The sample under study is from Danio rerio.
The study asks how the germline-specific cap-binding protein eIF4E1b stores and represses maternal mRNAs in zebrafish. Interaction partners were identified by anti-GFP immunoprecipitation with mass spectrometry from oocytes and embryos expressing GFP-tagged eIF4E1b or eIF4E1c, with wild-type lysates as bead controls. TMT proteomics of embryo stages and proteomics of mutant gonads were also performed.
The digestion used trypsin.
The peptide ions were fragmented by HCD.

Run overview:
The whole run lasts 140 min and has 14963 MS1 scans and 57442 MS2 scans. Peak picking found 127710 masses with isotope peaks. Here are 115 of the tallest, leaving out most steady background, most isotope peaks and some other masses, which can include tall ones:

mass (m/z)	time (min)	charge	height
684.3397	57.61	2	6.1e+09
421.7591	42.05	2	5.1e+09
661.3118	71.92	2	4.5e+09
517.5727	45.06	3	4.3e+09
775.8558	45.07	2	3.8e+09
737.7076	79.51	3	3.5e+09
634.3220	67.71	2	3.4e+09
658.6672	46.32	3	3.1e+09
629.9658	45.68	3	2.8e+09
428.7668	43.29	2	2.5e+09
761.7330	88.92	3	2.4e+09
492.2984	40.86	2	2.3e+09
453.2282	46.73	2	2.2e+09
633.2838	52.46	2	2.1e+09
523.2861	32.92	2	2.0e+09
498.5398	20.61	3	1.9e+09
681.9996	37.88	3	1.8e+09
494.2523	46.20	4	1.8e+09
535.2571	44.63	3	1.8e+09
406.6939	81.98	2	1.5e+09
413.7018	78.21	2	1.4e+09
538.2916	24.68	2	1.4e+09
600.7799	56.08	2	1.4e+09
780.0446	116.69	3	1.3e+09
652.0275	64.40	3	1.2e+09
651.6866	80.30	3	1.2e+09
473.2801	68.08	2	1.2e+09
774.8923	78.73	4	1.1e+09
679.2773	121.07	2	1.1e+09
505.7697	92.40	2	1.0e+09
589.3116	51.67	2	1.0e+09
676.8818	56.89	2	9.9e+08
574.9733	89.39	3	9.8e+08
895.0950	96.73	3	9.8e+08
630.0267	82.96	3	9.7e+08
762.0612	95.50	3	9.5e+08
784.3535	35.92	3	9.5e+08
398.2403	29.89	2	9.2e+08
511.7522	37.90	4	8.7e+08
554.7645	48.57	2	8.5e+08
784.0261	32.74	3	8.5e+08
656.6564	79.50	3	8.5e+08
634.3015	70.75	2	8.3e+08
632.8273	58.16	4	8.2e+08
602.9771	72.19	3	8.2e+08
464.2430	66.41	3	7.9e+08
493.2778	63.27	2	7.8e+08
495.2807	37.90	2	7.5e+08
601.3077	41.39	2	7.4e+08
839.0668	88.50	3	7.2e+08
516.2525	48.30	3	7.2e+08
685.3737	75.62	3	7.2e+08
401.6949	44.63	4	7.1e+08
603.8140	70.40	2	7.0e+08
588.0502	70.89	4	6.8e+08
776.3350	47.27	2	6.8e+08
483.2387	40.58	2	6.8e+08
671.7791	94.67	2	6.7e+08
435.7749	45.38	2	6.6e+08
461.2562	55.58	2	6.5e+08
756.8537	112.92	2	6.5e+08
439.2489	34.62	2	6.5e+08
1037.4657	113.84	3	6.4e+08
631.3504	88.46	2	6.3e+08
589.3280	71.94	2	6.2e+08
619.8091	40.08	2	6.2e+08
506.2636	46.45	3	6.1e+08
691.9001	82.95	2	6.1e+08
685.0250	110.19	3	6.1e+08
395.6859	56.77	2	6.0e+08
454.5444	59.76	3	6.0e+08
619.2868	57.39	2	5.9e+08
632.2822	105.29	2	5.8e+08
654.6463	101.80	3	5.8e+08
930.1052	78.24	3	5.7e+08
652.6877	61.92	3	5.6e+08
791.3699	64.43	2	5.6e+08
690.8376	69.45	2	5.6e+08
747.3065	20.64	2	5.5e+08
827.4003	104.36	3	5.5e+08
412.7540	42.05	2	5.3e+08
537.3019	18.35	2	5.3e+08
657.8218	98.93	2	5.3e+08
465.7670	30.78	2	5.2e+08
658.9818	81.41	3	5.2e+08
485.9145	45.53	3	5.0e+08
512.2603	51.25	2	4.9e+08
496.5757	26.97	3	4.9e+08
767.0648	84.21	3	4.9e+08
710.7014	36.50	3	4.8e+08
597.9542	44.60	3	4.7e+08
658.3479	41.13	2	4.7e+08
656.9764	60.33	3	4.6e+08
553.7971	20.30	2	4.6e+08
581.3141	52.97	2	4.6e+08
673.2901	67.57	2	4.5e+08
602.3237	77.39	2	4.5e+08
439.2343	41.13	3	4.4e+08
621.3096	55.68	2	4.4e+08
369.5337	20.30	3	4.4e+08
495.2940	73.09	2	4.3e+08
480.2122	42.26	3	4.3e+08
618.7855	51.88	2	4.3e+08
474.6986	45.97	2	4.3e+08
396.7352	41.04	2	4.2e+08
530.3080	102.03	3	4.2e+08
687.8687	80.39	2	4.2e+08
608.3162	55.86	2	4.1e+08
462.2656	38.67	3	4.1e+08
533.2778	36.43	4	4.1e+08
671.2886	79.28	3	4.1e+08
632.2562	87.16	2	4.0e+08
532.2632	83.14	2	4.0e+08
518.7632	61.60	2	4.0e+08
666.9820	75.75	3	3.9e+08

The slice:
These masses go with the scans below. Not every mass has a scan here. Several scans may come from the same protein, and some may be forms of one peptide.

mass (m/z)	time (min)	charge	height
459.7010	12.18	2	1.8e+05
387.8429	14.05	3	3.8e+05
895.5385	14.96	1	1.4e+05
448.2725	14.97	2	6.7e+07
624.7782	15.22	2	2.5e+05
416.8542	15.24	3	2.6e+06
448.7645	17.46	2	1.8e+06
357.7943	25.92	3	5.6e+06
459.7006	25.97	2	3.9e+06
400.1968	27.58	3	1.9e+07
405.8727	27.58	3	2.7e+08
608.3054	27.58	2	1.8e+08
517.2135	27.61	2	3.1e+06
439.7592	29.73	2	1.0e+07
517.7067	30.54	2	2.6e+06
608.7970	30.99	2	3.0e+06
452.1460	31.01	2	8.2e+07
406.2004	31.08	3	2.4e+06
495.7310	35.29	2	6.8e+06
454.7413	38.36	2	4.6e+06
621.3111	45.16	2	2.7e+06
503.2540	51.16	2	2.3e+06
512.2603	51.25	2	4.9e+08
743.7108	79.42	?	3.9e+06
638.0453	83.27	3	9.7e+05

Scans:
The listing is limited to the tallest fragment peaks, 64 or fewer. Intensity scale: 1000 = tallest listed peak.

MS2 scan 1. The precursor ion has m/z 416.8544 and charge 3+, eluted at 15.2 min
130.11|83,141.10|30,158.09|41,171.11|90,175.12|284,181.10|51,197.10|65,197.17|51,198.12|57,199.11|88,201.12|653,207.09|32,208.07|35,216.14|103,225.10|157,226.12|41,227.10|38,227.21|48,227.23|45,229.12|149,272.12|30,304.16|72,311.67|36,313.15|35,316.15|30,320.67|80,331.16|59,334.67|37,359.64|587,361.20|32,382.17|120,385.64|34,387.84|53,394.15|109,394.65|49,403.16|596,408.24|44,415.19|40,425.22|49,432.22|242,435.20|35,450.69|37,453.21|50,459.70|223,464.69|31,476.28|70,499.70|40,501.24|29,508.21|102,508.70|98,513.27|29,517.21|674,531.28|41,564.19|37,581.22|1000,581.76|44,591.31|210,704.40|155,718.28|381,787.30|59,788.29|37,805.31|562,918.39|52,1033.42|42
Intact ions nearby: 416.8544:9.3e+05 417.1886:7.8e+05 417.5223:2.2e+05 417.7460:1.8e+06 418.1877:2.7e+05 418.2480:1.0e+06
Top hit: SKDLSHC[+45.9877]QER
Conf.: 90%
From: Vitellogenin 1 (vtg1, Q1LWN2)
Fragment assignments: 158.09 (y1-NH3), 175.12 (y1), 197.10 (int. SH-CO), 198.12 (b2-H2O), 199.11 (b2-NH3), 201.12 (int. LS), 207.09 (int. SH-H2O), 216.14 (b2), 225.10 (int. SH), 229.12 (int. DL), 304.16 (y2), 313.15 (b3-H2O), 316.15 (int. DLS), 331.16 (b3), 334.67 (b6++), 359.64 (y5++), 387.84 (y9+++), 394.15 (y6-H2O++), 394.65 (y6-NH3++), 403.16 (y6++), 415.19 (y3-NH3), 432.22 (y3), 450.69 (y7-H2O++), 453.21 (int. DLSH), 459.70 (y7++), 464.69 (b8-NH3++), 508.21 (y8-H2O++), 508.70 (y8-NH3++), 513.27 (b5-H2O), 517.21 (y8++), 531.28 (b5), 564.19 (y4-NH3), 581.22 (y4), 718.28 (y5), 787.30 (y6-H2O), 805.31 (y6), 918.39 (y7), 1033.42 (y8)

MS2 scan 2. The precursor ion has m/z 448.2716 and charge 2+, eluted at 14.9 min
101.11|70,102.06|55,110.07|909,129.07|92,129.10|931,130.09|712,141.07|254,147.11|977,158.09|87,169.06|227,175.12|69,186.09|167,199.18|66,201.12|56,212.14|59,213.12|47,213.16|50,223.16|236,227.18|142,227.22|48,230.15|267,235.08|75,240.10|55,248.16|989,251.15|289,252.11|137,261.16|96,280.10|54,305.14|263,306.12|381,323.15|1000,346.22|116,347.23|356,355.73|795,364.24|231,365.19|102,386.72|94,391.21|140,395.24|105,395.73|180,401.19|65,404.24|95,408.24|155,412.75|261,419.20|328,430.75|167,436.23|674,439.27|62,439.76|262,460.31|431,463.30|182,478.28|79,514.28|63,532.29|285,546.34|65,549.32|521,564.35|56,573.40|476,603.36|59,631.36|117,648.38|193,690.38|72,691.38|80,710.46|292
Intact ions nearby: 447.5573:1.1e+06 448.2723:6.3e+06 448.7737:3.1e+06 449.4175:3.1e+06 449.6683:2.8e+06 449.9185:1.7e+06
Top hit: ANHIIVTK
Conf.: 99%
From: Vitellogenin 1 (vtg1, Q1LWN2)
Fragment assignments: 101.11 (imm. K), 110.07 (imm. H), 129.10 (y1-H2O), 130.09 (y1-NH3), 147.11 (y1), 158.09 (a2), 169.06 (b2-NH3), 186.09 (b2), 199.18 (int. II-CO), 201.12 (int. VT), 213.16 (int. IV), 223.16 (int. HI-CO), 227.18 (int. II), 230.15 (y2-H2O), 248.16 (y2), 251.15 (int. HI), 252.11 (int. NH), 305.14 (b3-H2O), 306.12 (b3-NH3), 323.15 (b3), 347.23 (y3), 355.73 (y6++), 364.24 (int. HII), 365.19 (int. NHI), 404.24 (y7-NH3++), 408.24 (a4), 412.75 (y7++), 419.20 (b4-NH3), 436.23 (b4), 439.27 (prec-H2O++), 439.76 (prec-NH3++), 460.31 (y4), 463.30 (int. HIIV), 478.28 (int. NHII), 532.29 (b5-NH3), 549.32 (b5), 573.40 (y5), 631.36 (b6-NH3), 648.38 (b6), 710.46 (y6)

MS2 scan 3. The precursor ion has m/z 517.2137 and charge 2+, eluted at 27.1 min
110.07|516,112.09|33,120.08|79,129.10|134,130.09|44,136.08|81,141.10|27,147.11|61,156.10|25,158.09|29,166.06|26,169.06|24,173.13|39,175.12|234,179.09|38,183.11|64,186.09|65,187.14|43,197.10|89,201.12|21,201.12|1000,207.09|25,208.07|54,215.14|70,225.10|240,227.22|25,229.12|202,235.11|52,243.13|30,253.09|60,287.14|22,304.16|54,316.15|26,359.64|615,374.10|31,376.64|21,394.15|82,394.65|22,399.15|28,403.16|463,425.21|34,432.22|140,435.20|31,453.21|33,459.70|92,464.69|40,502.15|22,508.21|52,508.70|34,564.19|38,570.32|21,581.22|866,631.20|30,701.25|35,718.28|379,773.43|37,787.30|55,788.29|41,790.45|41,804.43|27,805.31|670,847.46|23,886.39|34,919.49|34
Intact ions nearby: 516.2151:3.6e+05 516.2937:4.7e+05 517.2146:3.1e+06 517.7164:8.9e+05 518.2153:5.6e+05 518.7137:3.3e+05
Relative to scan 1, this peptide measures about 215.13 Da lighter. The peaks in common include scan 1's y2, y3, y4, y5, y5++, y6, y6++ and y7++. Moved by the same mass: that scan's b5 to 316.15 (b3 here).
Top hit: DLSHC[+45.9877]QER
Conf.: 90%
From: Vitellogenin 1 (vtg1, Q1LWN2)
Fragment assignments: 110.07 (imm. H), 112.09 (imm. R-NH3), 158.09 (y1-NH3), 175.12 (y1), 197.10 (int. SH-CO), 201.12 (a2), 207.09 (int. SH-H2O), 225.10 (int. SH), 229.12 (b2), 287.14 (y2-NH3), 304.16 (y2), 316.15 (b3), 359.64 (y5++), 374.10 (int. SHC[+45.9877]), 394.15 (y6-H2O++), 394.65 (y6-NH3++), 403.16 (y6++), 425.21 (a4), 432.22 (y3), 435.20 (b4-H2O), 453.21 (b4), 459.70 (y7++), 502.15 (int. SHC[+45.9877]Q), 508.21 (prec-H2O++), 508.70 (prec-NH3++), 564.19 (y4-NH3), 581.22 (y4), 701.25 (y5-NH3), 718.28 (y5), 787.30 (y6-H2O), 788.29 (y6-NH3), 805.31 (y6)

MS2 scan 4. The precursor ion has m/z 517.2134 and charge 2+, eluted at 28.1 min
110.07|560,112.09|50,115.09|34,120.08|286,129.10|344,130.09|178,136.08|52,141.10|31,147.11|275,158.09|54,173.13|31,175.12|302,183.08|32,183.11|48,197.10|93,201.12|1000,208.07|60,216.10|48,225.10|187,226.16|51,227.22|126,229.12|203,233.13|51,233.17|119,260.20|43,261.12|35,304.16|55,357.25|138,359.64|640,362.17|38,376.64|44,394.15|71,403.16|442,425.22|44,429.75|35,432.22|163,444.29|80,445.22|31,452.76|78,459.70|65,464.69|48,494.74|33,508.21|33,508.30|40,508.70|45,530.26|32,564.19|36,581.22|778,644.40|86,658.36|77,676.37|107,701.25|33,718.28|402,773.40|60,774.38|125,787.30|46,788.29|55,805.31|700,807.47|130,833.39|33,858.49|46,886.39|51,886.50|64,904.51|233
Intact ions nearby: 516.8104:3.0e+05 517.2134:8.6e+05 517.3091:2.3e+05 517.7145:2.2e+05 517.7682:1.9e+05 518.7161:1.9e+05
The same precursor as scan 3. Shared peaks include that scan's y2, y3, y4, y5, y5++, y6, y6++ and y7++.
Top hit: DLSHC[+45.9877]QER
Conf.: 90%
From: Vitellogenin 1 (vtg1, Q1LWN2)
Fragment assignments: 110.07 (imm. H), 112.09 (imm. R-NH3), 158.09 (y1-NH3), 175.12 (y1), 197.10 (int. SH-CO), 201.12 (a2), 225.10 (int. SH), 229.12 (b2), 304.16 (y2), 359.64 (y5++), 394.15 (y6-H2O++), 403.16 (y6++), 432.22 (y3), 459.70 (y7++), 508.21 (prec-H2O++), 508.70 (prec-NH3++), 564.19 (y4-NH3), 581.22 (y4), 701.25 (y5-NH3), 718.28 (y5), 787.30 (y6-H2O), 805.31 (y6)
Further peaks fit a co-eluting peptide: KPYTVSPLK, 2+, precursor 516.81. Ions: 147.11 (y1), 226.16 (b2), 260.20 (y2), 357.25 (y3), 444.29 (y4), 644.40 (y6), 676.37 (b6), 807.47 (y7), 886.50 (b8), 904.51 (y8)

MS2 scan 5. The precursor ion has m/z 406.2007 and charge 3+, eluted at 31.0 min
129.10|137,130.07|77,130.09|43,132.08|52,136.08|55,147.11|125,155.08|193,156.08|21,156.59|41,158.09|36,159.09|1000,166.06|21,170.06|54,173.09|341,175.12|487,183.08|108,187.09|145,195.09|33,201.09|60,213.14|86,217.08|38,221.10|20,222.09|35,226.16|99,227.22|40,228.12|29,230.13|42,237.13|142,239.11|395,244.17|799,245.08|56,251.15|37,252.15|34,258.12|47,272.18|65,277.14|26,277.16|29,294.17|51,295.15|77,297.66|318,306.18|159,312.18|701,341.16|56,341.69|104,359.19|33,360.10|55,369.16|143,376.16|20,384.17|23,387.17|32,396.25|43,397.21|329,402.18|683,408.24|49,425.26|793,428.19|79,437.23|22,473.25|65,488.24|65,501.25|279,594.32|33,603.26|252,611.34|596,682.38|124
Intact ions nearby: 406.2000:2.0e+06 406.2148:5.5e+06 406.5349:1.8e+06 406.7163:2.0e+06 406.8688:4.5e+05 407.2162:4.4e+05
Top hit: THYVIN[+0.9840]EDPK
Conf.: 99%
From: Vitellogenin 1 (vtg1, Q1LWN2)
Fragment assignments: 129.10 (y1-H2O), 130.09 (y1-NH3), 136.08 (imm. Y), 147.11 (y1), 221.10 (b2-H2O), 226.16 (y2-H2O), 239.11 (b2), 244.17 (y2), 359.19 (y3), 360.10 (int. N[+0.9840]ED), 384.17 (b3-H2O), 402.18 (b3), 473.25 (a4), 488.24 (y4), 501.25 (b4), 603.26 (y5)

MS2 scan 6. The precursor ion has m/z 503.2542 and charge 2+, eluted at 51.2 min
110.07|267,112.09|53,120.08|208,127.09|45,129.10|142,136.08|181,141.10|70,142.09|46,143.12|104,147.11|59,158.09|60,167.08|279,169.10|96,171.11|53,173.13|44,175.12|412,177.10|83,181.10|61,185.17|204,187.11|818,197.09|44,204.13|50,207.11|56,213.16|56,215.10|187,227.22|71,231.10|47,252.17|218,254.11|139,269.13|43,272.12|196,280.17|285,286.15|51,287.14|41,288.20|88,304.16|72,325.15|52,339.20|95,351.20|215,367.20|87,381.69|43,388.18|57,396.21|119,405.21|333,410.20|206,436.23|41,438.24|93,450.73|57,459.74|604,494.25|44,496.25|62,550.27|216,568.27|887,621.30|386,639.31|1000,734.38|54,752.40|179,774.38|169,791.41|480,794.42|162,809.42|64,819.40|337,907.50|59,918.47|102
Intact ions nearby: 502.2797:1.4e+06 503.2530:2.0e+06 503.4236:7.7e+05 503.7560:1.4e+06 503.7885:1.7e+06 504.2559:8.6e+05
Top hit: not identified

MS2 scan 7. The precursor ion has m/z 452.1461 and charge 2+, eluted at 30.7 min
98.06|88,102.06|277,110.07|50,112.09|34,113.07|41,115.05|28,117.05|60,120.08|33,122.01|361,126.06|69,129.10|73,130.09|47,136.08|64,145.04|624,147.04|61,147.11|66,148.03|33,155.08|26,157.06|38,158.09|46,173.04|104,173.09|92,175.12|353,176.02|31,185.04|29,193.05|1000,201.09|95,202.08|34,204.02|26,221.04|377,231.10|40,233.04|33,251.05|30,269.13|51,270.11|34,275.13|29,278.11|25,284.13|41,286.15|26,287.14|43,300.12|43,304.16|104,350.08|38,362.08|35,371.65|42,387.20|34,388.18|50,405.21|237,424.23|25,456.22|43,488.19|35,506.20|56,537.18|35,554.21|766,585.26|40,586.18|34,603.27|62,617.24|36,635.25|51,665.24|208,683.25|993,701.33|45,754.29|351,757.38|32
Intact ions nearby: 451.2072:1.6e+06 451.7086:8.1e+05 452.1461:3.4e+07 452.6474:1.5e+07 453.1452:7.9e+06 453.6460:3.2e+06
Top hit: C[+45.9877]AEC[+45.9877]TER
Conf.: 90%
From: Vitellogenin 1 (vtg1, Q1LWN2)
Fragment assignments: 102.06 (imm. E), 112.09 (imm. R-NH3), 122.01 (a1), 158.09 (y1-NH3), 173.09 (int. AE-CO), 175.12 (y1), 193.05 (a2), 201.09 (int. AE), 221.04 (b2), 231.10 (int. TE), 233.04 (int. C[+45.9877]T-H2O), 251.05 (int. C[+45.9877]T), 286.15 (y2-H2O), 287.14 (y2-NH3), 304.16 (y2), 350.08 (b3), 387.20 (y3-H2O), 388.18 (y3-NH3), 405.21 (y3), 537.18 (y4-NH3), 554.21 (y4), 665.24 (y5-H2O), 683.25 (y5), 754.29 (y6)

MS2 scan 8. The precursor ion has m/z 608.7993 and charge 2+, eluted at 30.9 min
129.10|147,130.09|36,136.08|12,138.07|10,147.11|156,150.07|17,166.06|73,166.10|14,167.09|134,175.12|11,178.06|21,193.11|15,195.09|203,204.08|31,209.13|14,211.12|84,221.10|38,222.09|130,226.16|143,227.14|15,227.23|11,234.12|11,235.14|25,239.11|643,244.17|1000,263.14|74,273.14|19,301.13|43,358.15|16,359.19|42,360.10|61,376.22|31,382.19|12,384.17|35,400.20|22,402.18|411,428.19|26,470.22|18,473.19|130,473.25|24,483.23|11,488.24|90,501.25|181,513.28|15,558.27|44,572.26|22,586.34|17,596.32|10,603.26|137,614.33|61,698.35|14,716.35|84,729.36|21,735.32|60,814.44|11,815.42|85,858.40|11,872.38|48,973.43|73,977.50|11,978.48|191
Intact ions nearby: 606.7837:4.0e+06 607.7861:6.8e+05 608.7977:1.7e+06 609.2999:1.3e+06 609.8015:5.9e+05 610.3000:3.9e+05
Same neutral mass as scan 5, at another charge and at about the same time. Recurring here: that scan's b2, b3, b4, y1, y2, y3, y4 and y5.
Top hit: THYVIN[+0.9840]EDPK
Conf.: 99%
From: Vitellogenin 1 (vtg1, Q1LWN2)
Fragment assignments: 129.10 (y1-H2O), 130.09 (y1-NH3), 136.08 (imm. Y), 147.11 (y1), 211.12 (a2), 221.10 (b2-H2O), 226.16 (y2-H2O), 227.14 (y2-NH3), 235.14 (int. YV-CO), 239.11 (b2), 244.17 (y2), 263.14 (int. YV), 273.14 (int. HY-CO), 301.13 (int. HY), 359.19 (y3), 360.10 (int. N[+0.9840]ED), 376.22 (int. YVI), 384.17 (b3-H2O), 400.20 (int. HYV), 402.18 (b3), 470.22 (y4-H2O), 473.19 (int. IN[+0.9840]ED), 473.25 (a4), 483.23 (b4-H2O), 488.24 (y4), 501.25 (b4), 513.28 (int. HYVI), 558.27 (y9++), 586.34 (a5), 596.32 (b5-H2O), 603.26 (y5), 614.33 (b5), 716.35 (y6), 729.36 (b6), 815.42 (y7), 858.40 (b7), 973.43 (b8), 978.48 (y8)

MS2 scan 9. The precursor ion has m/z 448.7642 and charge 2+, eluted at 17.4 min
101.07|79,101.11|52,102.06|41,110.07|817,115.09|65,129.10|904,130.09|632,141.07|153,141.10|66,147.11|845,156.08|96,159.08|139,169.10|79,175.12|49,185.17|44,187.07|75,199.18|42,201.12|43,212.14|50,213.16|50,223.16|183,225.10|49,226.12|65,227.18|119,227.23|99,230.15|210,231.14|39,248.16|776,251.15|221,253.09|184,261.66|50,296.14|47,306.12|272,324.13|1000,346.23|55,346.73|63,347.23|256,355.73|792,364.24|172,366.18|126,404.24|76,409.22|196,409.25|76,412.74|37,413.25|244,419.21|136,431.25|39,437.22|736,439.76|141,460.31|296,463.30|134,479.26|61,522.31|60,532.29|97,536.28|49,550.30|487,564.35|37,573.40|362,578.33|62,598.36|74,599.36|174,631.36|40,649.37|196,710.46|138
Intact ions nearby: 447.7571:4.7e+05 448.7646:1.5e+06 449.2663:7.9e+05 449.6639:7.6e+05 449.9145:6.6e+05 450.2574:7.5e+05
Compared with scan 2, the neutral mass is about 0.99 Da heavier. Shared peaks include scan 2's y1, y2, y3, y4, y5, y6 and y6++. Shifted by that mass: scan 2's b2 to 187.07, b3 to 324.13, b4 to 437.22, b5 to 550.30, b6 to 649.37.
Top hit: AN[+0.9840]HIIVTK
Conf.: 99%
From: Vitellogenin 1 (vtg1, Q1LWN2)
Fragment assignments: 101.11 (imm. K), 110.07 (imm. H), 129.10 (y1-H2O), 130.09 (y1-NH3), 147.11 (y1), 159.08 (a2), 185.17 (int. IV-CO), 187.07 (b2), 199.18 (int. II-CO), 201.12 (int. VT), 213.16 (int. IV), 223.16 (int. HI-CO), 225.10 (int. N[+0.9840]H-CO), 227.18 (int. II), 230.15 (y2-H2O), 231.14 (y2-NH3), 248.16 (y2), 251.15 (int. HI), 253.09 (int. N[+0.9840]H), 296.14 (a3), 306.12 (b3-H2O), 324.13 (b3), 346.73 (y6-H2O++), 347.23 (y3), 355.73 (y6++), 364.24 (int. HII), 366.18 (int. N[+0.9840]HI), 404.24 (y7-H2O++), 409.22 (a4), 413.25 (y7++), 419.21 (b4-H2O), 437.22 (b4), 439.76 (prec-H2O++), 460.31 (y4), 463.30 (int. HIIV), 479.26 (int. N[+0.9840]HII), 522.31 (a5), 532.29 (b5-H2O), 550.30 (b5), 573.40 (y5), 631.36 (b6-H2O), 649.37 (b6), 710.46 (y6)

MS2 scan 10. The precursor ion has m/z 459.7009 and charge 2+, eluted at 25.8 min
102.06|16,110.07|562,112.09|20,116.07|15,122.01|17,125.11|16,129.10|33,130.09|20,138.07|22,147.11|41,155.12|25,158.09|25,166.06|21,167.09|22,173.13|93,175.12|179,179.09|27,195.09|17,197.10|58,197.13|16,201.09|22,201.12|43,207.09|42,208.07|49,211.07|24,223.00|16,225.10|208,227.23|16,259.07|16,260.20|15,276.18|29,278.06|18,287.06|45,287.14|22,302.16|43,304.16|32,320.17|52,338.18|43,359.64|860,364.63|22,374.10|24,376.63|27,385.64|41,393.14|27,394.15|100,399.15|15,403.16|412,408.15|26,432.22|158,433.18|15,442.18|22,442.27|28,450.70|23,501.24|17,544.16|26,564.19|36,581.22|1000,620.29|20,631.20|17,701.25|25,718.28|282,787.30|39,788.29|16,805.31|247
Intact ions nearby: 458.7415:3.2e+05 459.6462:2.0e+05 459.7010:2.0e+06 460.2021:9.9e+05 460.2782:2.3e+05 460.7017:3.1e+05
Compared with scan 4, the neutral mass is about 115.02 Da lighter. Shared peaks include scan 4's y1, y2, y3, y4, y5, y5++, y6 and y6++.
Top hit: LSHC[+45.9877]QER
Conf.: 90%
From: Vitellogenin 1 (vtg1, Q1LWN2)
Fragment assignments: 102.06 (imm. E), 110.07 (imm. H), 112.09 (imm. R-NH3), 158.09 (y1-NH3), 173.13 (a2), 175.12 (y1), 197.10 (int. SH-CO), 201.12 (b2), 207.09 (int. SH-H2O), 225.10 (int. SH), 259.07 (int. HC[+45.9877]-CO), 278.06 (int. C[+45.9877]Q), 287.06 (int. HC[+45.9877]), 287.14 (y2-NH3), 304.16 (y2), 320.17 (b3-H2O), 338.18 (b3), 359.64 (y5++), 374.10 (int. SHC[+45.9877]), 394.15 (y6-H2O++), 403.16 (y6++), 432.22 (y3), 450.70 (prec-H2O++), 544.16 (int. HC[+45.9877]QE), 564.19 (y4-NH3), 581.22 (y4), 701.25 (y5-NH3), 718.28 (y5), 787.30 (y6-H2O), 788.29 (y6-NH3), 805.31 (y6)

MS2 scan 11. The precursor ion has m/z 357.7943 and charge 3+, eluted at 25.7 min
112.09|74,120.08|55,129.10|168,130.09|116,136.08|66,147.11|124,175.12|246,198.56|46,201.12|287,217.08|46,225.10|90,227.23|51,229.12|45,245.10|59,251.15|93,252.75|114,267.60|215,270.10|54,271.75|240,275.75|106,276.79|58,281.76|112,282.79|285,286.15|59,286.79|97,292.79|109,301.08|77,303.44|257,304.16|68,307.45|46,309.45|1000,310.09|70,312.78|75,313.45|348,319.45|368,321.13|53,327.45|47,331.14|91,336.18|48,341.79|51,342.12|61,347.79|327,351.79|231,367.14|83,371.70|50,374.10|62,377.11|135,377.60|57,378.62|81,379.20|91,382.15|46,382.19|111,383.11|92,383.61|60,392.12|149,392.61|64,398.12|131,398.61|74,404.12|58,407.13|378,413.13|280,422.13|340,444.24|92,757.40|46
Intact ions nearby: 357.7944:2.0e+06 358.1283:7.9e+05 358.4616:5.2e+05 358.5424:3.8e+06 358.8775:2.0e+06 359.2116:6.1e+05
Top hit: DLSHC[+45.9877]QER, carrying a calcium ion in place of two protons (+37.947 Da) at an undetermined site
Conf.: 40%
From: Vitellogenin 1 (vtg1, Q1LWN2), if the peptide is right
Fragment assignments: 112.09 (imm. R-NH3), 175.12 (y1), 201.12 (a2), 229.12 (b2), 252.75 (y5+++), 281.76 (y6+++), 301.08 (y4-H2O++), 310.09 (y4++), 319.45 (y7+++), 351.79 (prec-H2O+++), 378.62 (y5++), 413.13 (y6-H2O++), 422.13 (y6++)

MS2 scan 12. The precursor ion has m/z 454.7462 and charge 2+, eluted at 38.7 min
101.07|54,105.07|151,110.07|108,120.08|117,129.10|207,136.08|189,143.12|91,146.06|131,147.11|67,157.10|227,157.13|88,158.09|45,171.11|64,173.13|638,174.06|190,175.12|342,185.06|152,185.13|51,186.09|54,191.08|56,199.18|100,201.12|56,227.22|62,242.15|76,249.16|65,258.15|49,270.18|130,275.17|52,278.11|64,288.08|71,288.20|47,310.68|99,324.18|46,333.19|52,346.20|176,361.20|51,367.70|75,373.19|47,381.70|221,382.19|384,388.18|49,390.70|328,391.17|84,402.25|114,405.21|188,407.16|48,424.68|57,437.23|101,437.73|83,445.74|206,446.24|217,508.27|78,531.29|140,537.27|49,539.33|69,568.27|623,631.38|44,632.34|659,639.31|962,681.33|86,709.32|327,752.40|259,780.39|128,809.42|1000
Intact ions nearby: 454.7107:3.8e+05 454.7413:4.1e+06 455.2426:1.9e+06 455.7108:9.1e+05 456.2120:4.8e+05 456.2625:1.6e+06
Top hit: VGLAYTER
Conf.: 99%
From: Vitellogenin 1 (vtg1, Q1LWN2)
Fragment assignments: 129.10 (a2), 136.08 (imm. Y), 143.12 (int. GL-CO), 157.10 (b2), 157.13 (int. LA-CO), 158.09 (y1-NH3), 171.11 (int. GL), 175.12 (y1), 185.13 (int. LA), 242.15 (int. GLA), 270.18 (b3), 367.70 (y6-H2O++), 388.18 (y3-NH3), 405.21 (y3), 445.74 (prec-H2O++), 446.24 (prec-H2O++ iso1), 568.27 (y4), 639.31 (y5), 752.40 (y6), 809.42 (y7)

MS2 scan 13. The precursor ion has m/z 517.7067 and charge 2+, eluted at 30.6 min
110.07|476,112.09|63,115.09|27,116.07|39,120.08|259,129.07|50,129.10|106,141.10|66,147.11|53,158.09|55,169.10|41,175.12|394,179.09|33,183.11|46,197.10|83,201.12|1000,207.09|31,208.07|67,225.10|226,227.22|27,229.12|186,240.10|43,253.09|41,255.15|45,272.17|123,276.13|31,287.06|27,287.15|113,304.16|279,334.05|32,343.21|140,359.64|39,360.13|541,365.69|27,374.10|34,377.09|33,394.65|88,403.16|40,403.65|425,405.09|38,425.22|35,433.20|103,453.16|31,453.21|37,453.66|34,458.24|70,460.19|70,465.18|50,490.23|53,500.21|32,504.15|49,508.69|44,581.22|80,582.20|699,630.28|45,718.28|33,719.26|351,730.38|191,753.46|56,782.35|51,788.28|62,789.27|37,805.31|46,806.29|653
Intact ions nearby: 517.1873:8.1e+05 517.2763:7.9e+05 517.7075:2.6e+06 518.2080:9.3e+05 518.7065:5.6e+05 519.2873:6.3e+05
Compared with scan 3, the neutral mass is about 0.99 Da heavier. The peaks in common include that scan's b2, b4, y1 and y2. Moved by the same mass, divided by the ion's charge: scan 3's y3 to 433.20, y4 to 582.20, y5 to 719.26, y5++ to 360.13, y6 to 806.29.
Top hit: DLSHC[+45.9877]Q[+0.9840]ER
Conf.: 90%
From: Vitellogenin 1 (vtg1, Q1LWN2)
Fragment assignments: 110.07 (imm. H), 112.09 (imm. R-NH3), 158.09 (y1-NH3), 175.12 (y1), 197.10 (int. SH-CO), 201.12 (a2), 207.09 (int. SH-H2O), 225.10 (int. SH), 229.12 (b2), 287.06 (int. HC[+45.9877]), 304.16 (y2), 360.13 (y5++), 374.10 (int. SHC[+45.9877]), 394.65 (y6-H2O++), 403.65 (y6++), 425.22 (a4), 433.20 (y3), 453.21 (b4), 460.19 (y7++), 582.20 (y4), 719.26 (y5), 788.28 (y6-H2O), 789.27 (y6-NH3), 806.29 (y6)

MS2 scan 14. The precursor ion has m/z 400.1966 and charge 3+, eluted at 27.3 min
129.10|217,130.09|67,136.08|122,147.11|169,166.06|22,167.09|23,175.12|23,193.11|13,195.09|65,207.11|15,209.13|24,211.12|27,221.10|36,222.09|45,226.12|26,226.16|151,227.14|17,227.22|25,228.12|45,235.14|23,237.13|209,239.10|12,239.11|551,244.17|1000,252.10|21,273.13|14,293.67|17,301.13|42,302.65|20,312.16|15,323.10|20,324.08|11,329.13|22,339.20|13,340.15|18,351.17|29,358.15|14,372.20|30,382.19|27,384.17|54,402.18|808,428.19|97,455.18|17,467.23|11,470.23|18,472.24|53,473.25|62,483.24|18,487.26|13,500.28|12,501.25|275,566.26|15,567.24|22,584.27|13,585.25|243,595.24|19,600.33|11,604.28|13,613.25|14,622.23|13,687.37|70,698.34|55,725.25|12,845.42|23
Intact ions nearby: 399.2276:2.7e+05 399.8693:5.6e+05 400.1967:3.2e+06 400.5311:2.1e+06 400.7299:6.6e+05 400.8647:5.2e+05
Compared with scan 5, this peptide measures about 18.01 Da lighter. Recurring here: scan 5's b2, b3, b4, y1 and y2. Shifted by that mass: scan 5's y5 to 585.25.
Top hit: THYVIN[-17.0265]EDPK
Conf.: 75%
From: Vitellogenin 1 (vtg1, Q1LWN2), if the peptide is right
Fragment assignments: 129.10 (y1-H2O), 130.09 (y1-NH3), 136.08 (imm. Y), 147.11 (y1), 211.12 (a2), 221.10 (b2-H2O), 226.16 (y2-H2O), 227.14 (y2-NH3), 239.11 (b2), 244.17 (y2), 273.13 (int. HY-CO), 301.13 (int. HY), 340.15 (int. IN[-17.0265]E), 384.17 (b3-H2O), 402.18 (b3), 455.18 (int. IN[-17.0265]ED), 470.23 (y4-H2O), 473.25 (a4), 483.24 (b4-H2O), 501.25 (b4), 567.24 (y5-H2O), 585.25 (y5), 698.34 (y6)

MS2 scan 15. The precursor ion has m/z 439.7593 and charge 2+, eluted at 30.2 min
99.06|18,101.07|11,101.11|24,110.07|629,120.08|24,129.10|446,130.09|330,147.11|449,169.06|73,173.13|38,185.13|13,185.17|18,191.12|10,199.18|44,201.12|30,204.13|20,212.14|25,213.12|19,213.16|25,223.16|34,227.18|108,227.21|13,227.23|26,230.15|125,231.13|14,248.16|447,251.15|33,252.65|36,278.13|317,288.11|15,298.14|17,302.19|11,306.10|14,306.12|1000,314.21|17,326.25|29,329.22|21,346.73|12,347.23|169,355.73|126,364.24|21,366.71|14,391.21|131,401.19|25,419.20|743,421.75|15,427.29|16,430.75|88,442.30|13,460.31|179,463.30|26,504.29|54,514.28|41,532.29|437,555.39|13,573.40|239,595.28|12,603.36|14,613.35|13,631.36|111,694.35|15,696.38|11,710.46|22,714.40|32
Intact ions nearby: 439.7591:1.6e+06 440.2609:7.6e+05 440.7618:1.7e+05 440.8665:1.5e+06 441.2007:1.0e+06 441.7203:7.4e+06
Relative to scan 2, the neutral mass is about 17.02 Da lighter. Recurring here: scan 2's y1, y2, y3, y4, y5, y6 and y6++. Shifted by that mass: scan 2's b2 to 169.06, b3 to 306.12, b4 to 419.20, b5 to 532.29, b6 to 631.36.
Top hit: AN[-17.0265]HIIVTK
Conf.: 75%
From: Vitellogenin 1 (vtg1, Q1LWN2), if the peptide is right
Fragment assignments: 101.11 (imm. K), 110.07 (imm. H), 129.10 (y1-H2O), 130.09 (y1-NH3), 147.11 (y1), 169.06 (b2), 173.13 (int. VT-CO), 185.17 (int. IV-CO), 199.18 (int. II-CO), 201.12 (int. VT), 213.16 (int. IV), 223.16 (int. HI-CO), 227.18 (int. II), 230.15 (y2-H2O), 231.13 (y2-NH3), 248.16 (y2), 251.15 (int. HI), 278.13 (a3), 288.11 (b3-H2O), 306.12 (b3), 314.21 (int. IVT), 326.25 (int. IIV), 329.22 (y3-H2O), 346.73 (y6-H2O++), 347.23 (y3), 355.73 (y6++), 364.24 (int. HII), 366.71 (b7++), 391.21 (a4), 401.19 (b4-H2O), 419.20 (b4), 427.29 (int. IIVT), 430.75 (prec-H2O++), 442.30 (y4-H2O), 460.31 (y4), 463.30 (int. HIIV), 504.29 (a5), 514.28 (b5-H2O), 532.29 (b5), 555.39 (y5-H2O), 573.40 (y5), 603.36 (a6), 613.35 (b6-H2O), 631.36 (b6), 710.46 (y6), 714.40 (b7-H2O)

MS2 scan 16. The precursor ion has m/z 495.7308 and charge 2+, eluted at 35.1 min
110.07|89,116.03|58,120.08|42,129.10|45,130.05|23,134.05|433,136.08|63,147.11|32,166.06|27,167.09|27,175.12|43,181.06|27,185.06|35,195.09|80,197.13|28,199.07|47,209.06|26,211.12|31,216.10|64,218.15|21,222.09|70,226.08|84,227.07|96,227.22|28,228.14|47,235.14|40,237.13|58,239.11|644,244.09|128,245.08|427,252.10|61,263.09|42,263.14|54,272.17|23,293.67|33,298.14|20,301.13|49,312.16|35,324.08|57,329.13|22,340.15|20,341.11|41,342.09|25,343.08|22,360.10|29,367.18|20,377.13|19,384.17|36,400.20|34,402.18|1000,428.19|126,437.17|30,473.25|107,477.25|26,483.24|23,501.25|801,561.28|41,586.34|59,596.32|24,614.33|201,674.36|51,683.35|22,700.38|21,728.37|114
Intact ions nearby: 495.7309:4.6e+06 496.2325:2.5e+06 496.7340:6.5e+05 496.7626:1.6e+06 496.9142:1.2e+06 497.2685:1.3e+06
Against scan 5, this peptide measures about 226.13 Da lighter. Shared peaks include that scan's b2, b3 and b4. Shifted by that mass: scan 5's y5 to 377.13 (y3 here).
Top hit: THYVINED
Conf.: 99%
From: Vitellogenin 1 (vtg1, Q1LWN2)
Fragment assignments: 110.07 (imm. H), 116.03 (y1-H2O), 134.05 (y1), 136.08 (imm. Y), 211.12 (a2), 216.10 (int. NE-CO), 226.08 (int. NE-H2O), 228.14 (int. IN), 235.14 (int. YV-CO), 239.11 (b2), 244.09 (int. NE), 245.08 (y2-H2O), 263.09 (y2), 263.14 (int. YV), 301.13 (int. HY), 360.10 (y3-NH3), 377.13 (y3), 384.17 (b3-H2O), 400.20 (int. HYV), 402.18 (b3), 473.25 (a4), 483.24 (b4-H2O), 501.25 (b4), 586.34 (a5), 596.32 (b5-H2O), 614.33 (b5), 700.38 (a6), 728.37 (b6)

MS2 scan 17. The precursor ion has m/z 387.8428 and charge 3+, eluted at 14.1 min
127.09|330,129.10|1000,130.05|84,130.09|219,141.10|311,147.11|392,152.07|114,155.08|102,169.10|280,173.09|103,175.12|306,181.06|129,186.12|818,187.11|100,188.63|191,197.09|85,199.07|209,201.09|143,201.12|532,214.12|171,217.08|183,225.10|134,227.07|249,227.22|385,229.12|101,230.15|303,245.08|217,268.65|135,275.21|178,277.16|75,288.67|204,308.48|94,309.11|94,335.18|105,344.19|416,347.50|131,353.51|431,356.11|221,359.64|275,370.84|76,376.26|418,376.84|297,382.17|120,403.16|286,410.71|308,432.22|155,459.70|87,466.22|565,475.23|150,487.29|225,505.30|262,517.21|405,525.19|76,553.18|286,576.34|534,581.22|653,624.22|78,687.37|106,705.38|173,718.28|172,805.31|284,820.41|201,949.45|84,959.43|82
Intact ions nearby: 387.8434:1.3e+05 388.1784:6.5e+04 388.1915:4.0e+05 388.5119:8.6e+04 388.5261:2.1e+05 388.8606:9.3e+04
Against scan 1, this peptide measures about 87.03 Da lighter. The peaks in common include that scan's y3, y4, y5, y5++, y6, y6++, y7++ and y8++.
Top hit: KDLSHC[+45.9877]QER
Conf.: 90%
From: Vitellogenin 1 (vtg1, Q1LWN2)
Fragment assignments: 175.12 (y1), 359.64 (y5++), 382.17 (prec-NH3+++), 403.16 (y6++), 432.22 (y3), 459.70 (y7++), 517.21 (y8++), 581.22 (y4), 718.28 (y5), 805.31 (y6)

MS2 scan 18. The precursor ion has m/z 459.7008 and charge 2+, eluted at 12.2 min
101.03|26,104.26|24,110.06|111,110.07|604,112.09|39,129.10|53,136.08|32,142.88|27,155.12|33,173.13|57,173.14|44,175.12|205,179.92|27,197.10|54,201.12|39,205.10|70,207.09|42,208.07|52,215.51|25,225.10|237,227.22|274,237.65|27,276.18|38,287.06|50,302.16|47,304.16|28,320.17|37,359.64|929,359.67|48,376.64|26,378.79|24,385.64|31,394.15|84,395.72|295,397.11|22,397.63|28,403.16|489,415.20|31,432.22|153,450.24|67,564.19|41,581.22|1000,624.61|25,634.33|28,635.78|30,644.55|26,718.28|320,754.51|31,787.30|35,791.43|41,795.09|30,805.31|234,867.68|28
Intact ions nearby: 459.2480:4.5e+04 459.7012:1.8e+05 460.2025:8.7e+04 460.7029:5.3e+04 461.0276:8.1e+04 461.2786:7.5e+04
Same precursor as scan 10, but 14 min earlier. Shared peaks include that scan's y1, y2, y3, y4, y5, y5++, y6 and y6++.
Top hit: LSHC[+45.9877]QER
Conf.: 90%
From: Vitellogenin 1 (vtg1, Q1LWN2)
Fragment assignments: 110.07 (imm. H), 112.09 (imm. R-NH3), 173.13 (a2), 175.12 (y1), 197.10 (int. SH-CO), 201.12 (b2), 207.09 (int. SH-H2O), 225.10 (int. SH), 287.06 (int. HC[+45.9877]), 304.16 (y2), 320.17 (b3-H2O), 359.64 (y5++), 394.15 (y6-H2O++), 403.16 (y6++), 415.20 (y3-NH3), 432.22 (y3), 564.19 (y4-NH3), 581.22 (y4), 718.28 (y5), 787.30 (y6-H2O), 805.31 (y6)

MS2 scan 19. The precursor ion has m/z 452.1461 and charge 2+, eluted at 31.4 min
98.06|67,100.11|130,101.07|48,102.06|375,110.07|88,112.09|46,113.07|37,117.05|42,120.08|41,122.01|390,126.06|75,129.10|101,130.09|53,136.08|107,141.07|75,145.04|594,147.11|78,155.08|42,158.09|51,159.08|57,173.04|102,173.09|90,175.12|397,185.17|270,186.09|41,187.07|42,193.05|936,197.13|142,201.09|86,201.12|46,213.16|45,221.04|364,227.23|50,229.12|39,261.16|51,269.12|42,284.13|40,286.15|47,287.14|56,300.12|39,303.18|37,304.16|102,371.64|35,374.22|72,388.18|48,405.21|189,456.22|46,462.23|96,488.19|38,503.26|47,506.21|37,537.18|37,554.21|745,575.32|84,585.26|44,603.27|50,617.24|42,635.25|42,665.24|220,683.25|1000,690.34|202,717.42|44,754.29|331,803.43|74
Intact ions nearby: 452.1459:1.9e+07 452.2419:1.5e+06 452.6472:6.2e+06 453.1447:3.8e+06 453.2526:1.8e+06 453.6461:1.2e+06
The same precursor as scan 7. Shared peaks include scan 7's b2, y1, y2, y3, y4, y5 and y6.
Top hit: C[+45.9877]AEC[+45.9877]TER
Conf.: 90%
From: Vitellogenin 1 (vtg1, Q1LWN2)
Fragment assignments: 102.06 (imm. E), 112.09 (imm. R-NH3), 122.01 (a1), 158.09 (y1-NH3), 173.09 (int. AE-CO), 175.12 (y1), 193.05 (a2), 201.09 (int. AE), 221.04 (b2), 286.15 (y2-H2O), 287.14 (y2-NH3), 304.16 (y2), 388.18 (y3-NH3), 405.21 (y3), 537.18 (y4-NH3), 554.21 (y4), 665.24 (y5-H2O), 683.25 (y5), 754.29 (y6)

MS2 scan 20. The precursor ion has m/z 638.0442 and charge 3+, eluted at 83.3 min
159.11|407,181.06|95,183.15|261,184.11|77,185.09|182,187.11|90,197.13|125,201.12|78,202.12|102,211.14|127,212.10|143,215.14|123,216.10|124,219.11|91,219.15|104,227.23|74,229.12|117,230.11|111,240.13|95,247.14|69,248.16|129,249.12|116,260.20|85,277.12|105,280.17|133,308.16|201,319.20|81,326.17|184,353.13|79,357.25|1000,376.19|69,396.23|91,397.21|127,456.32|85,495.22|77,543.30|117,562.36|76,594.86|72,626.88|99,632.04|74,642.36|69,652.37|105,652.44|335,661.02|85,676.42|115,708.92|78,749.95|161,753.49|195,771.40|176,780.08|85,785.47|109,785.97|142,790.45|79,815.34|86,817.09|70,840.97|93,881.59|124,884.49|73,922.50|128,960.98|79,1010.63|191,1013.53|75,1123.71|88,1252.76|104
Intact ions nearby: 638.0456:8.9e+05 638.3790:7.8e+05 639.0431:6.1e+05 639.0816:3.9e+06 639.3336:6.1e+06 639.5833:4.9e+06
Top hit: QTLAFVEIEKTPVVPIK
Conf.: 99%
From: Vitellogenin 1 (vtg1, Q1LWN2)
Fragment assignments: 183.15 (int. PI-CO), 197.13 (int. PV), 201.12 (int. VE-CO), 202.12 (a2), 211.14 (int. PI), 212.10 (b2-H2O), 215.14 (int. TL), 219.11 (int. AF), 219.15 (int. FV-CO), 229.12 (int. VE), 230.11 (b2), 247.14 (int. FV), 260.20 (y2), 326.17 (b3-NH3), 357.25 (y3), 376.19 (int. FVE), 396.23 (b4-H2O), 397.21 (b4-NH3), 456.32 (y4), 543.30 (b5-H2O), 562.36 (y10++), 626.88 (y11++), 632.04 (prec-H2O+++), 642.36 (b6-H2O), 652.44 (y6), 676.42 (y12++), 749.95 (y13++), 753.49 (y7), 771.40 (b7-H2O), 785.47 (y14++), 785.97 (y14++ iso1), 881.59 (y8), 884.49 (b8-H2O), 1010.63 (y9), 1013.53 (b9-H2O), 1123.71 (y10), 1252.76 (y11)

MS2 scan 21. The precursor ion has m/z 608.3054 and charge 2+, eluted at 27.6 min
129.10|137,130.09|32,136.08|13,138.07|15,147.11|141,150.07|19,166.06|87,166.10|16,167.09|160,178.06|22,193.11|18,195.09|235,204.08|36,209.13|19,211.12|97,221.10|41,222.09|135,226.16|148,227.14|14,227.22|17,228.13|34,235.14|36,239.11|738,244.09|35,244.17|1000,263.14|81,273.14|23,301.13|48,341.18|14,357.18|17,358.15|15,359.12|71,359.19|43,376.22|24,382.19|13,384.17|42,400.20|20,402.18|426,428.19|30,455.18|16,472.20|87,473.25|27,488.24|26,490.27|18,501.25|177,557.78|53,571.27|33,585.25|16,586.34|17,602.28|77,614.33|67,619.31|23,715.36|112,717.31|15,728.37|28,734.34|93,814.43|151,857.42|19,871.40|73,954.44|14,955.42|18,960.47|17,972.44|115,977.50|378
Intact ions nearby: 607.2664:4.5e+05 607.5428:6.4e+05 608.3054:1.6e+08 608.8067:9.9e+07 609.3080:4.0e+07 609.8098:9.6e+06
Relative to scan 5, this peptide measures about 0.98 Da lighter. The peaks in common include that scan's b2, b3, b4, y1, y2, y3 and y4. Shifted by that mass: that scan's y5 to 602.28.
Top hit: THYVINEDPK
Conf.: 99%
From: Vitellogenin 1 (vtg1, Q1LWN2)
Fragment assignments: 129.10 (y1-H2O), 130.09 (y1-NH3), 136.08 (imm. Y), 147.11 (y1), 211.12 (a2), 221.10 (b2-H2O), 226.16 (y2-H2O), 227.14 (y2-NH3), 228.13 (int. IN), 235.14 (int. YV-CO), 239.11 (b2), 244.09 (int. NE), 244.17 (y2), 263.14 (int. YV), 273.14 (int. HY-CO), 301.13 (int. HY), 341.18 (y3-H2O), 357.18 (int. INE), 359.12 (int. NED), 359.19 (y3), 376.22 (int. YVI), 384.17 (b3-H2O), 400.20 (int. HYV), 402.18 (b3), 472.20 (int. INED), 473.25 (a4), 488.24 (y4), 490.27 (int. YVIN), 501.25 (b4), 557.78 (y9++), 585.25 (y5-NH3), 586.34 (a5), 602.28 (y5), 614.33 (b5), 715.36 (y6), 728.37 (b6), 814.43 (y7), 857.42 (b7), 954.44 (b8-H2O), 955.42 (b8-NH3), 960.47 (y8-NH3), 972.44 (b8), 977.50 (y8)

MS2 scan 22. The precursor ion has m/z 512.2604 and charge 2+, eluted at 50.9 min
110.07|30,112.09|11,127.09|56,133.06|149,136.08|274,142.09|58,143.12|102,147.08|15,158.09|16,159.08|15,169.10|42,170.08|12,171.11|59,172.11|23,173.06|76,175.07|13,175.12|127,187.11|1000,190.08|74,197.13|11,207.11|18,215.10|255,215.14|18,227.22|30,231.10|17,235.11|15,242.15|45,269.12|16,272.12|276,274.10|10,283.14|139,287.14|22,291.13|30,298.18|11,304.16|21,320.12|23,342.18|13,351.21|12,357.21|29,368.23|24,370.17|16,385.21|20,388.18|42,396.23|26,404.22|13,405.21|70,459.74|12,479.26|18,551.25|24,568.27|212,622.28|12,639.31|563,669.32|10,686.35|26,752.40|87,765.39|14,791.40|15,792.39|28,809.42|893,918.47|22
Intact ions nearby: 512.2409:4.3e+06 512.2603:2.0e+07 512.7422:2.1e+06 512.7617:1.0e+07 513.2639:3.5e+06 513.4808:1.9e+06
Relative to scan 12, the neutral mass is about 115.03 Da heavier. Shared peaks include scan 12's y1, y3, y4, y5, y6 and y7. Shifted by that mass: scan 12's b2 to 272.12 (b3 here), b3 to 385.21 (b4 here).
Top hit: DVGLAYTER
Conf.: 99%
From: Vitellogenin 1 (vtg1, Q1LWN2)
Fragment assignments: 112.09 (imm. R-NH3), 136.08 (imm. Y), 143.12 (int. GL-CO), 158.09 (y1-NH3), 171.11 (int. GL), 175.12 (y1), 187.11 (a2), 207.11 (int. AY-CO), 215.10 (b2), 231.10 (int. TE), 235.11 (int. AY), 242.15 (int. GLA), 272.12 (b3), 287.14 (y2-NH3), 304.16 (y2), 357.21 (a4), 385.21 (b4), 388.18 (y3-NH3), 405.21 (y3), 551.25 (y4-NH3), 568.27 (y4), 622.28 (y5-NH3), 639.31 (y5), 752.40 (y6), 791.40 (y7-H2O), 792.39 (y7-NH3), 809.42 (y7)

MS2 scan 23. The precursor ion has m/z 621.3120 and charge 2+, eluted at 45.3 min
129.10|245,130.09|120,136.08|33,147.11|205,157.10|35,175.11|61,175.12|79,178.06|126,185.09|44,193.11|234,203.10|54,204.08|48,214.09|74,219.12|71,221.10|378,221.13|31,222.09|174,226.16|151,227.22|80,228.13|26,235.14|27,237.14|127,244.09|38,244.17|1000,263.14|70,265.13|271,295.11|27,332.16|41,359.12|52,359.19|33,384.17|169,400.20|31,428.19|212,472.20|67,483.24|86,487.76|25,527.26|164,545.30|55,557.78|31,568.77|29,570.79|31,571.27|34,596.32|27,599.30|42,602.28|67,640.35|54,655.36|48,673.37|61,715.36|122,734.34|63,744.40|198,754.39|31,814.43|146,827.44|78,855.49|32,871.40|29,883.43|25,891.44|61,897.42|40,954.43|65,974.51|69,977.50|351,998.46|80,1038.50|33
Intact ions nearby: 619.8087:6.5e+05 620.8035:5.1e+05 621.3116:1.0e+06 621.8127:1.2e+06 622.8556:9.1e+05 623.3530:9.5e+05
Compared with scan 21, the neutral mass is about 26.01 Da heavier. The peaks in common include scan 21's y1, y2, y3, y5, y6, y7, y8 and y9++. Shifted by that mass: that scan's b2 to 265.13, b3 to 428.19, b4 to 527.26, b5 to 640.35, b6 to 754.39.
Top hit: [+26.0157]-THYVINEDPK
Conf.: 85%
From: Vitellogenin 1 (vtg1, Q1LWN2)
Fragment assignments: 129.10 (y1-H2O), 130.09 (y1-NH3), 136.08 (imm. Y), 147.11 (y1), 226.16 (y2-H2O), 228.13 (int. IN), 235.14 (int. YV-CO), 237.14 (a2), 244.09 (int. NE), 244.17 (y2), 263.14 (int. YV), 265.13 (b2), 359.12 (int. NED), 359.19 (y3), 400.20 (a3), 428.19 (b3), 472.20 (int. INED), 527.26 (b4), 557.78 (y9++), 602.28 (y5), 640.35 (b5), 715.36 (y6), 754.39 (b6), 814.43 (y7), 883.43 (b7), 977.50 (y8), 998.46 (b8)

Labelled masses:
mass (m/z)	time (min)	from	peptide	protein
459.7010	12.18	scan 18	LSHC[+45.9877]QER	vtg1
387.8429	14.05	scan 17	KDLSHC[+45.9877]QER	vtg1
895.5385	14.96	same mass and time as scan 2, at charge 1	ANHIIVTK	vtg1
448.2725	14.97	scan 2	ANHIIVTK	vtg1
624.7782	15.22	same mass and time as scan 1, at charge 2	SKDLSHC[+45.9877]QER	vtg1
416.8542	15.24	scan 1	SKDLSHC[+45.9877]QER	vtg1
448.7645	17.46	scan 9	AN[+0.9840]HIIVTK	vtg1
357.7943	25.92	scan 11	DLSHC[+45.9877]QER and a calcium ion in place of two protons (+37.947 Da), position not fixed by the fragments (only a guess)	vtg1, if the peptide is right
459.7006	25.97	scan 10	LSHC[+45.9877]QER	vtg1
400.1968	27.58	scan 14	THYVIN[-17.0265]EDPK (uncertain)	vtg1, if the peptide is right
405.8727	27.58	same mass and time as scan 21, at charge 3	THYVINEDPK	vtg1
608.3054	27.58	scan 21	THYVINEDPK	vtg1
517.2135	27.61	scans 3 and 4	DLSHC[+45.9877]QER	vtg1
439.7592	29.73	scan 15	AN[-17.0265]HIIVTK (uncertain)	vtg1, if the peptide is right
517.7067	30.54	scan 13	DLSHC[+45.9877]Q[+0.9840]ER	vtg1
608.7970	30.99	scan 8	THYVIN[+0.9840]EDPK	vtg1
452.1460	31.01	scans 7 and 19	C[+45.9877]AEC[+45.9877]TER	vtg1
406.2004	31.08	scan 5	THYVIN[+0.9840]EDPK	vtg1
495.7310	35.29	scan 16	THYVINED	vtg1
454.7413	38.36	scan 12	VGLAYTER	vtg1
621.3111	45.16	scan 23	[+26.0157]-THYVINEDPK	vtg1
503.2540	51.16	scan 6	unlabelled	-
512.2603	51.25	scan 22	DVGLAYTER	vtg1
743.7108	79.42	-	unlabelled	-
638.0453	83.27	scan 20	QTLAFVEIEKTPVVPIK	vtg1

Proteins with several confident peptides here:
- Scans 1, 2, 3, 4, 5, 7, 8, 9, 10, 12, 13, 16, 17, 18, 19, 20, 21, 22 and 23: 11 peptides of Vitellogenin 1 (vtg1, Q1LWN2). These scans cover residues 164-191, 195-210 and 260-276 of its 1362 residues. Scans 11, 14 and 15 may belong here too.